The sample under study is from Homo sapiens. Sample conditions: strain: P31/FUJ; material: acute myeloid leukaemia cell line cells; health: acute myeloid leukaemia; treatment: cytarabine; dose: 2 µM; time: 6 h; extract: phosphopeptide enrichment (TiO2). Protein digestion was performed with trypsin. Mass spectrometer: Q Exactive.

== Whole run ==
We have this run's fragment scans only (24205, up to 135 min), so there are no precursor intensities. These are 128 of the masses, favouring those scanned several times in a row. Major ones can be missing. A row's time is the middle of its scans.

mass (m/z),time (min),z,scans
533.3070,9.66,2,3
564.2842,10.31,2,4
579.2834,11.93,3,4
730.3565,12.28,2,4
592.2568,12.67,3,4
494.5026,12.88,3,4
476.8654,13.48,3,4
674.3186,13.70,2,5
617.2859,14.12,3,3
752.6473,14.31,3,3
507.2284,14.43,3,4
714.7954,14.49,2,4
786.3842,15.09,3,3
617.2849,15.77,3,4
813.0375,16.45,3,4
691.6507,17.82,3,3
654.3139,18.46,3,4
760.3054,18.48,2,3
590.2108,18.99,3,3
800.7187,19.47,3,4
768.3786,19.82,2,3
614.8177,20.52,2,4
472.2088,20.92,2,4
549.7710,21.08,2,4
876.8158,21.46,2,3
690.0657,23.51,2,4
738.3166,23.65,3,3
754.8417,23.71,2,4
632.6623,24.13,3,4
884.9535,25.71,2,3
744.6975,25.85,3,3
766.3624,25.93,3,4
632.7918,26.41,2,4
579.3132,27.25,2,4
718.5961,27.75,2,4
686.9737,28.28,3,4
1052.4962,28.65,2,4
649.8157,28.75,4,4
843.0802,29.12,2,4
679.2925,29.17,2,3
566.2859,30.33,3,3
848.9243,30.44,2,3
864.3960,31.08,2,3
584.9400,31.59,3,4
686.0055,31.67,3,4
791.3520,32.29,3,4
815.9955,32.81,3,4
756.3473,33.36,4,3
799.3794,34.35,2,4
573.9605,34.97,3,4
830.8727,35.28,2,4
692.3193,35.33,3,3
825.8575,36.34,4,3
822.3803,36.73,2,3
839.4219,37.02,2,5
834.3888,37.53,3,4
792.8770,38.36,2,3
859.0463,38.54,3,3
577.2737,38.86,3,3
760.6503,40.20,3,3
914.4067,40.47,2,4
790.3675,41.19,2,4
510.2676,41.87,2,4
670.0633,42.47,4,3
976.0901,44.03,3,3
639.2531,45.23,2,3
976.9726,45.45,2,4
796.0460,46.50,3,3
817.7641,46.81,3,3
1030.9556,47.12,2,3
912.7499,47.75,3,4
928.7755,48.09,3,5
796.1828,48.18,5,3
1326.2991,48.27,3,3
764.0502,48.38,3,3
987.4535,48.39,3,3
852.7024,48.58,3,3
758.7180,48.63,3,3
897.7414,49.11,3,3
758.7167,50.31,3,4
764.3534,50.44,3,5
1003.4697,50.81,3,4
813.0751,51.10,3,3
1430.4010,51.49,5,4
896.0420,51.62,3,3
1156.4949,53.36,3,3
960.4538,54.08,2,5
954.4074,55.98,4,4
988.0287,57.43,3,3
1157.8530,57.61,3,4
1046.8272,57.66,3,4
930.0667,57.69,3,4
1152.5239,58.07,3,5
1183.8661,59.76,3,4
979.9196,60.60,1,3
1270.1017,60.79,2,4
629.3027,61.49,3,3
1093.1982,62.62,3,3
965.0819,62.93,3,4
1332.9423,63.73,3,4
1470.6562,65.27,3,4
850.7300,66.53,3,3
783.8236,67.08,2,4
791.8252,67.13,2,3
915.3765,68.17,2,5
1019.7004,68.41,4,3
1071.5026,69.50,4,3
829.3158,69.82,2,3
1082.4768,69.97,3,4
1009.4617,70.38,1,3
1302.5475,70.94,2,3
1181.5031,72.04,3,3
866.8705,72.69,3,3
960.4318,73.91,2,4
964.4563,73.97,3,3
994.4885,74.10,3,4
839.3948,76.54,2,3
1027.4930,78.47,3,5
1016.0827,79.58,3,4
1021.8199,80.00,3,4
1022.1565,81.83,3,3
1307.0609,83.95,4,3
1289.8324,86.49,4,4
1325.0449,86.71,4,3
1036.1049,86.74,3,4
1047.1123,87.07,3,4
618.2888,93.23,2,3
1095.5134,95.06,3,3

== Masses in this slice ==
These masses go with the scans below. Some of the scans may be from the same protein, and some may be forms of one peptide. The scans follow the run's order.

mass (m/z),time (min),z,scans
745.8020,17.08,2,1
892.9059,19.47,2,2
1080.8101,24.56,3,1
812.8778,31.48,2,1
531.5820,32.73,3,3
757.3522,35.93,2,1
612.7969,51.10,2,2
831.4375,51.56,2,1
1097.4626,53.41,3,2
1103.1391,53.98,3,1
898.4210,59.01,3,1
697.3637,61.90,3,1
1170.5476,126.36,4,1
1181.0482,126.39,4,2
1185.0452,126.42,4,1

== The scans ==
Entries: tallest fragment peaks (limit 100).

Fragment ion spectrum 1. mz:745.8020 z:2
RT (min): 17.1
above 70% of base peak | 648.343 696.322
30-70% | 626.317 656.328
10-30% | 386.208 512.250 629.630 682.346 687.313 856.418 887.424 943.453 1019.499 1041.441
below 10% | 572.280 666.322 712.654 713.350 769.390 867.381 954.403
Rank 1: TNSM(ox)SSSGLGS(ph)PNR - fairly confident
Peaks accounted for:
386.208,y3
867.381,y8
954.403,y9
1041.441,y10
512.250,y5-98
769.390,y8-98
856.418,y9-98
943.453,y10-98

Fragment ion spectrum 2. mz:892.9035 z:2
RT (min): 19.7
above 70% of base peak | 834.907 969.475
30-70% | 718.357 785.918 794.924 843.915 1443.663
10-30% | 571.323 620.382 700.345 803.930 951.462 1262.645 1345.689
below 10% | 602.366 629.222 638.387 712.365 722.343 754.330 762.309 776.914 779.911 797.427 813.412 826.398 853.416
Rank 1: RPGNSTVTSS(ph)PPVT(ph)PK - fairly confident
Peaks accounted for:
718.357,y6
712.365,b7
813.412,b8
620.382,y6-98
700.345,y6-18
969.475,b10-98
1262.645,b13-98
1443.663,b14-98
722.343,b14-98^2+
762.309,b14-18^2+
843.915,p-98^2+

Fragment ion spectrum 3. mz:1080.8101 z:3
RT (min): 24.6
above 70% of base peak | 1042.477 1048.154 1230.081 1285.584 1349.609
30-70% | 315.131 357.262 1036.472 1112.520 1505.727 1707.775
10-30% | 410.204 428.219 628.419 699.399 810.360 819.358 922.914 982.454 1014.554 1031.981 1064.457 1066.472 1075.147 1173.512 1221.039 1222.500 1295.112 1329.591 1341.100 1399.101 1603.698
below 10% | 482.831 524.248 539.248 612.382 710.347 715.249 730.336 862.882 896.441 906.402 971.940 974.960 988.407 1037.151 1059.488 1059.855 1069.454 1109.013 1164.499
Rank 1: EANLQQNEEKNHSDSSTSESEVSSVS(ph)PLK - fairly confident; else EANLQQNEEKNHSDSSTSESEVSS(ph)VSPLK - doubtful
Fragments explained for the first candidate:
524.248,y4
710.347,y6
896.441,y8
1112.520,y10
1603.698,y15
315.131,b3
428.219,b4
819.358,b14^2+
862.882,b15^2+
906.402,b16^2+
612.382,y6-98
699.399,y7-98
1014.554,y10-98
1505.727,y15-98
1707.775,y17-98
922.914,y18-98^2+
1230.081,y23-98^2+
410.204,b4-18
539.248,b5-17
810.360,b14-18^2+
1164.499,b21-17^2+
1048.154,p-98^3+
1075.147,p-17^3+

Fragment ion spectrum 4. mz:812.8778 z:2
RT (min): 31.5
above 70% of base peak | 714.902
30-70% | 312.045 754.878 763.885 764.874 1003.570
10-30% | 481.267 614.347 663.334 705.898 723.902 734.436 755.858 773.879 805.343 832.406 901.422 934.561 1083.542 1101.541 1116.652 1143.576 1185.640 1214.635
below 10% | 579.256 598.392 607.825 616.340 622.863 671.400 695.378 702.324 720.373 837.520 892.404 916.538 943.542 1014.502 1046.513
Rank 1: SPQLSLS(ph)PRPAS(ph)PK - fairly confident; else SPQLS(ph)LSPRPAS(ph)PK - doubtful
Fragments explained for the first candidate:
579.256,y5
832.406,y7
1046.513,b9
1143.576,b10
734.436,y7-98
901.422,y8-98
1014.502,y9-98
1101.541,y10-98
1214.635,y11-98
607.825,y11-98^2+
720.373,y13-98^2+
695.378,b7-98
763.885,p-98^2+

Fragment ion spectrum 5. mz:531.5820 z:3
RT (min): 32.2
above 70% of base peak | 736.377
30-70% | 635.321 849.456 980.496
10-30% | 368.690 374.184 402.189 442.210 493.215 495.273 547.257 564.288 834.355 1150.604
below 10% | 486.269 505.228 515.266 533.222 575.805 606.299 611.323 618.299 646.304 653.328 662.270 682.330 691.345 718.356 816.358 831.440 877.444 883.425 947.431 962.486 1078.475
Rank 1: LC(cam)AGIMITAS(ph)HNPK - confident
Peaks accounted for:
495.273,y4
662.270,y5
834.355,y7
947.431,y8
1078.475,y9
515.266,b5
646.304,b6
564.288,y5-98
635.321,y6-98
736.377,y7-98
368.690,y7-98^2+
849.456,y8-98
980.496,y9-98
1150.604,y11-98
575.805,y11-98^2+
611.323,y12-98^2+
691.345,y13-98^2+

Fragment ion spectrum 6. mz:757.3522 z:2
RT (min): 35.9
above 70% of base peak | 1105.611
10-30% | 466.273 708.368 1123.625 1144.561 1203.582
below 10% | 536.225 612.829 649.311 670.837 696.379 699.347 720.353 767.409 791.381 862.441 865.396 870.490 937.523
Rank 1: (ac)-MHPAGLAAAAAGT(ph)PR - confident
Peaks accounted for:
865.396,y9
1203.582,y13
670.837,y14^2+
536.225,b5
649.311,b6
720.353,b7
791.381,b8
862.441,b9
696.379,y8-98
767.409,y9-98
937.523,y11-98
1105.611,y13-98
1144.561,b13-98
708.368,p-98^2+

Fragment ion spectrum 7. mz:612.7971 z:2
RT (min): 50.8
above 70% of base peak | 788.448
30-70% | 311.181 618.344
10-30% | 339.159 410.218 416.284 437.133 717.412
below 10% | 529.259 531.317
Rank 1: (ac)-AS(ph)GVAVSDGVIK - fairly confident
Peaks accounted for:
416.284,y4
531.317,y5
618.344,y6
717.412,y7
788.448,y8

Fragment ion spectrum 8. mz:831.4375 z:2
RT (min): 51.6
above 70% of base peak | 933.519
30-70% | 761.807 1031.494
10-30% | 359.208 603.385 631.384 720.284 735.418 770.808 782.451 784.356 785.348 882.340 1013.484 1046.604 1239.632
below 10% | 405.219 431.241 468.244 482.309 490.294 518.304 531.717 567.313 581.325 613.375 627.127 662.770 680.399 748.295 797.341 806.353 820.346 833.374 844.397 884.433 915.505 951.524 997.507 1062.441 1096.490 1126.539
Rank 1: KFELLPTPPLS(ph)PSR - fairly confident
Peaks accounted for:
359.208,y3
1031.494,y9
405.219,b3
518.304,b4
631.384,b5
735.418,y7-98
933.519,y9-98
1013.484,y9-18
1046.604,y10-98
613.375,b5-18
782.451,p-98^2+

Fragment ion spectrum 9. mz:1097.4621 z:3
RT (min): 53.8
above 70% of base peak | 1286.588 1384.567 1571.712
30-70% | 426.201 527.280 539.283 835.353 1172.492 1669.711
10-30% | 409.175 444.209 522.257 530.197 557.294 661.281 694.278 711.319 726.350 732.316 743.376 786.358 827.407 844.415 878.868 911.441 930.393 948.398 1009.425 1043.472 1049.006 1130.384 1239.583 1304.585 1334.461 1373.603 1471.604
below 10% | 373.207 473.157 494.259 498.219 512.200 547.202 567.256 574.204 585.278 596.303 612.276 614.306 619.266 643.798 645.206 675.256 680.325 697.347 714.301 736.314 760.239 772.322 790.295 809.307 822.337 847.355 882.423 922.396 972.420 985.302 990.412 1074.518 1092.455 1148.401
Rank 1: ALSEEMADTLEEGSASPTSPDYSLDS(ph)PGPEK - confident
Peaks accounted for:
373.207,y3
527.280,y5
694.278,y6
809.307,y7
922.396,y8
1009.425,y9
1172.492,y10
1384.567,y12
1471.604,y13
736.314,y13^2+
1669.711,y15
835.353,y15^2+
878.868,y16^2+
661.281,b6
732.316,b7
847.355,b8
948.398,b9
596.303,y6-98
711.319,y7-98
911.441,y9-98
1074.518,y10-98
1286.588,y12-98
643.798,y12-98^2+
1373.603,y13-98
1571.712,y15-98
786.358,y15-98^2+
714.301,b7-18
930.393,b9-18
1043.472,b10-18
498.219,int PTSPD

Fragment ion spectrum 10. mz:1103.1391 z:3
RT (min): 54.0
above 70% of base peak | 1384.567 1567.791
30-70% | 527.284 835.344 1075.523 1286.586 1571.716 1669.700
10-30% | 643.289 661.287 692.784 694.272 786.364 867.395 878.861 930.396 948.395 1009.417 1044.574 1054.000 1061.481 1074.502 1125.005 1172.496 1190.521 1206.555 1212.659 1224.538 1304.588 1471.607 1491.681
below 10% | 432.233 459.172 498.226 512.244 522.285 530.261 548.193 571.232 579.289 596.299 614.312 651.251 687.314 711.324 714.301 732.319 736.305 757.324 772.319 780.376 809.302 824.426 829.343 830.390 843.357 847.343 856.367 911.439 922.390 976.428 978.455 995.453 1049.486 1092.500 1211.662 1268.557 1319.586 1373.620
Rank 1: ALSEEM(ox)ADTLEEGSASPTSPDYSLDS(ph)PGPEK via the M+1 peak - leaning; else ALSEEMADTLEEGSASP(ox)TSPDYSLDS(ph)PGPEK via the M+1 peak - doubtful
Fragments explained for the first candidate:
527.284,y5
694.272,y6
809.302,y7
922.390,y8
1009.417,y9
1172.496,y10
1384.567,y12
692.784,y12^2+
1471.607,y13
736.305,y13^2+
1669.700,y15
835.344,y15^2+
878.861,y16^2+
596.299,y6-98
711.324,y7-98
824.426,y8-98
911.439,y9-98
1074.502,y10-98
1286.586,y12-98
1373.620,y13-98
687.314,y13-98^2+
1571.716,y15-98
786.364,y15-98^2+
512.244,b5-18

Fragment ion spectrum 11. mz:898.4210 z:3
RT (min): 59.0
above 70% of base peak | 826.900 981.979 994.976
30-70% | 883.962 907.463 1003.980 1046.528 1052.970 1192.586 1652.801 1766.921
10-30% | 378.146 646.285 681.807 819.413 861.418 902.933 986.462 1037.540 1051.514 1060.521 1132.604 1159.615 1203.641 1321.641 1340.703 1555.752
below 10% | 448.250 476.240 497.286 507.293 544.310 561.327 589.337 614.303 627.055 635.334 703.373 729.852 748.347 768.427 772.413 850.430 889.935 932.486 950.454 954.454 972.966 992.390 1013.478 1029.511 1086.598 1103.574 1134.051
Rank 1: AQLYLPSTS(ph)PPHEGLDGFAQELSR - fairly confident
Peaks accounted for:
703.373,y6
850.430,y7
907.463,y8
1192.586,y11
1321.641,y12
729.852,y13^2+
1555.752,y14
1652.801,y15
826.900,y15^2+
1052.970,y19^2+
589.337,b5
861.418,y16-98^2+
1003.980,y19-98^2+
1060.521,y20-98^2+

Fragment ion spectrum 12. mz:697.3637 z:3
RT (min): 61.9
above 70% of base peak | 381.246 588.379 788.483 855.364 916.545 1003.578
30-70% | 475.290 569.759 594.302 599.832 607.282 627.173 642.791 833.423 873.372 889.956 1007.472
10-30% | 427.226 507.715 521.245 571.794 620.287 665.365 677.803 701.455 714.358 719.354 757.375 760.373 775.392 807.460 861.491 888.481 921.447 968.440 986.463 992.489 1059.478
Rank 1: KLS(ph)FTESLTSGASLLTLNK - tentative; else KLSFT(ph)ESLTSGASLLTLNK - doubtful
Fragments explained for the first candidate:
475.290,y4
588.379,y5
701.455,y6
788.483,y7
916.545,y9
1003.578,y10
873.372,b7
986.463,b8
775.392,b7-98
855.364,b7-18
888.481,b8-98
968.440,b8-18
607.282,b11-18^2+
642.791,b12-18^2+

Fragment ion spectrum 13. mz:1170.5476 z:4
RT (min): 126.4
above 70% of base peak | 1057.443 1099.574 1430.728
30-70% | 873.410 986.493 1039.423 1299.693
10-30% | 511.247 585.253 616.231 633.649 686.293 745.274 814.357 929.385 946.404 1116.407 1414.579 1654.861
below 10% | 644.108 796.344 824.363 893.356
Rank 1: PEETQTQDQPMEEEEVETFAFQAEIAQLMSLIINTFYSNK - fairly confident
Peaks accounted for:
511.247,y4
873.410,y7
986.493,y8
1099.574,y9
1299.693,y11
1430.728,y12
585.253,b5
686.293,b6
814.357,b7
929.385,b8
1057.443,b9
1414.579,b12
1654.861,y14-17
796.344,b7-18
1039.423,b9-18
616.231,int PMEEE
745.274,int PMEEEE

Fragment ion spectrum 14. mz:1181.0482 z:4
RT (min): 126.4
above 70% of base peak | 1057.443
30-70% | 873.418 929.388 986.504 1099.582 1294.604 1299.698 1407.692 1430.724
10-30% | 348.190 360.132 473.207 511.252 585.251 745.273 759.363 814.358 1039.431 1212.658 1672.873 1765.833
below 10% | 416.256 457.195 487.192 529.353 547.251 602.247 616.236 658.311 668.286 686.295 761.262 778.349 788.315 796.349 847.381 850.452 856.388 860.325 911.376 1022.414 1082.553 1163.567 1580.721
Against scan 13, this peptide measures about 42.00 Da heavier. Shared peaks include scan 13's y4, y7, y8, y9, y11 and y12.
Rank 1: (ac)-PEETQTQDQPMEEEEVETFAFQAEIAQLMSLIINTFYSNK - fairly confident
Peaks accounted for:
348.190,y3
511.252,y4
658.311,y5
759.363,y6
873.418,y7
986.504,y8
1099.582,y9
1212.658,y10
1299.698,y11
1430.724,y12
856.388,y7-17
1082.553,y9-17
745.273,int PMEEEE

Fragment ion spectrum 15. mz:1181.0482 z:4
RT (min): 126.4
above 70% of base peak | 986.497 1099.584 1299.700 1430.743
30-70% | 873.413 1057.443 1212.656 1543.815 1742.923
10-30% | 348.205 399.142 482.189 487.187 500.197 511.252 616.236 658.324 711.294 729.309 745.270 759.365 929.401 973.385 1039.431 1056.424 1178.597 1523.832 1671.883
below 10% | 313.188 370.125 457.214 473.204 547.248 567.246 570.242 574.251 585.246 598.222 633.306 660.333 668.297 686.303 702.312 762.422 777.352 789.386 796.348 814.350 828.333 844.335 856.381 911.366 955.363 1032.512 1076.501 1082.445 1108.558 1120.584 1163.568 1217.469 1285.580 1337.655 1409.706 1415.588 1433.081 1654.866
The same precursor as scan 14 and at about the same time. Recurring here: scan 14's y5, y6, y7, y8, y9, y10, y11 and y12.
Rank 1: (ac)-PEETQTQDQPMEEEEVETFAFQAEIAQLMSLIINTFYSNK - fairly confident
Peaks accounted for:
511.252,y4
658.324,y5
759.365,y6
873.413,y7
986.497,y8
1099.584,y9
1212.656,y10
1299.700,y11
1430.743,y12
1543.815,y13
1671.883,y14
1742.923,y15
856.381,b7
1654.866,y14-17
711.294,b6-17
1082.445,b9-17
313.188,int IAQ
473.204,int QTQD
487.187,int PMEE
745.270,int PMEEEE

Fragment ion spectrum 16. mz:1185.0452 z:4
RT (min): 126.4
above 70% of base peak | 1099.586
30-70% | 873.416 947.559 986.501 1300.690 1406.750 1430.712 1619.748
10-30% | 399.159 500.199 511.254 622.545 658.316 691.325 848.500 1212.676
Rank 1: (ac)-PEETQTQDQPM(ox)EEEEVETFAFQAEIAQLMSLIINTFYSNK - doubtful; else (ac)-PEETQTQDQPMEEEEVETFAFQAEIAQLM(ox)SLIINTFYSNK - doubtful
Fragments explained for the first candidate:
511.254,y4
873.416,y7
986.501,y8
1099.586,y9
1212.676,y10

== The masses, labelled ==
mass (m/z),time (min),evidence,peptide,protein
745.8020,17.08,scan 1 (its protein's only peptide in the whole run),TNSM(ox)SSSGLGS(ph)PNR,CNOT2 (rests on one peptide)
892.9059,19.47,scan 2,RPGNSTVTSS(ph)PPVT(ph)PK,TICRR
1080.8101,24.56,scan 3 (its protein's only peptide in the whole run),EANLQQNEEKNHSDSSTSESEVSSVS(ph)PLK (site uncertain),PPP4R2 (rests on one peptide)
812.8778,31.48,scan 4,SPQLSLS(ph)PRPAS(ph)PK (site uncertain),WIZ
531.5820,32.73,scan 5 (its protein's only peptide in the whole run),LC(cam)AGIMITAS(ph)HNPK,PGM2 (rests on one peptide)
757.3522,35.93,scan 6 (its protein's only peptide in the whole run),(ac)-MHPAGLAAAAAGT(ph)PR,YIF1B (rests on one peptide)
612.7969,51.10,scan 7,(ac)-AS(ph)GVAVSDGVIK,CFL1
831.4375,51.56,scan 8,KFELLPTPPLS(ph)PSR,MYC (or a close relative)
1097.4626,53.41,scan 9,ALSEEMADTLEEGSASPTSPDYSLDS(ph)PGPEK,SASH3
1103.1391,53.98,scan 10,ALSEEM(ox)ADTLEEGSASPTSPDYSLDS(ph)PGPEK via the M+1 peak (site uncertain),SASH3
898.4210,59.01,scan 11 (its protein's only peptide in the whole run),AQLYLPSTS(ph)PPHEGLDGFAQELSR,CNTROB (rests on one peptide)
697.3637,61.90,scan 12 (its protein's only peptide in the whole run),KLS(ph)FTESLTSGASLLTLNK (site uncertain),NFKB1 (rests on one peptide)
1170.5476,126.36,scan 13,PEETQTQDQPMEEEEVETFAFQAEIAQLMSLIINTFYSNK,HSP90AA1 (or a close relative)
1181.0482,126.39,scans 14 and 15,(ac)-PEETQTQDQPMEEEEVETFAFQAEIAQLMSLIINTFYSNK,HSP90AA1 (or a close relative)
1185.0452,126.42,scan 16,(ac)-PEETQTQDQPM(ox)EEEEVETFAFQAEIAQLMSLIINTFYSNK (only a guess),"HSP90AA1 (or a close relative), if the peptide is right"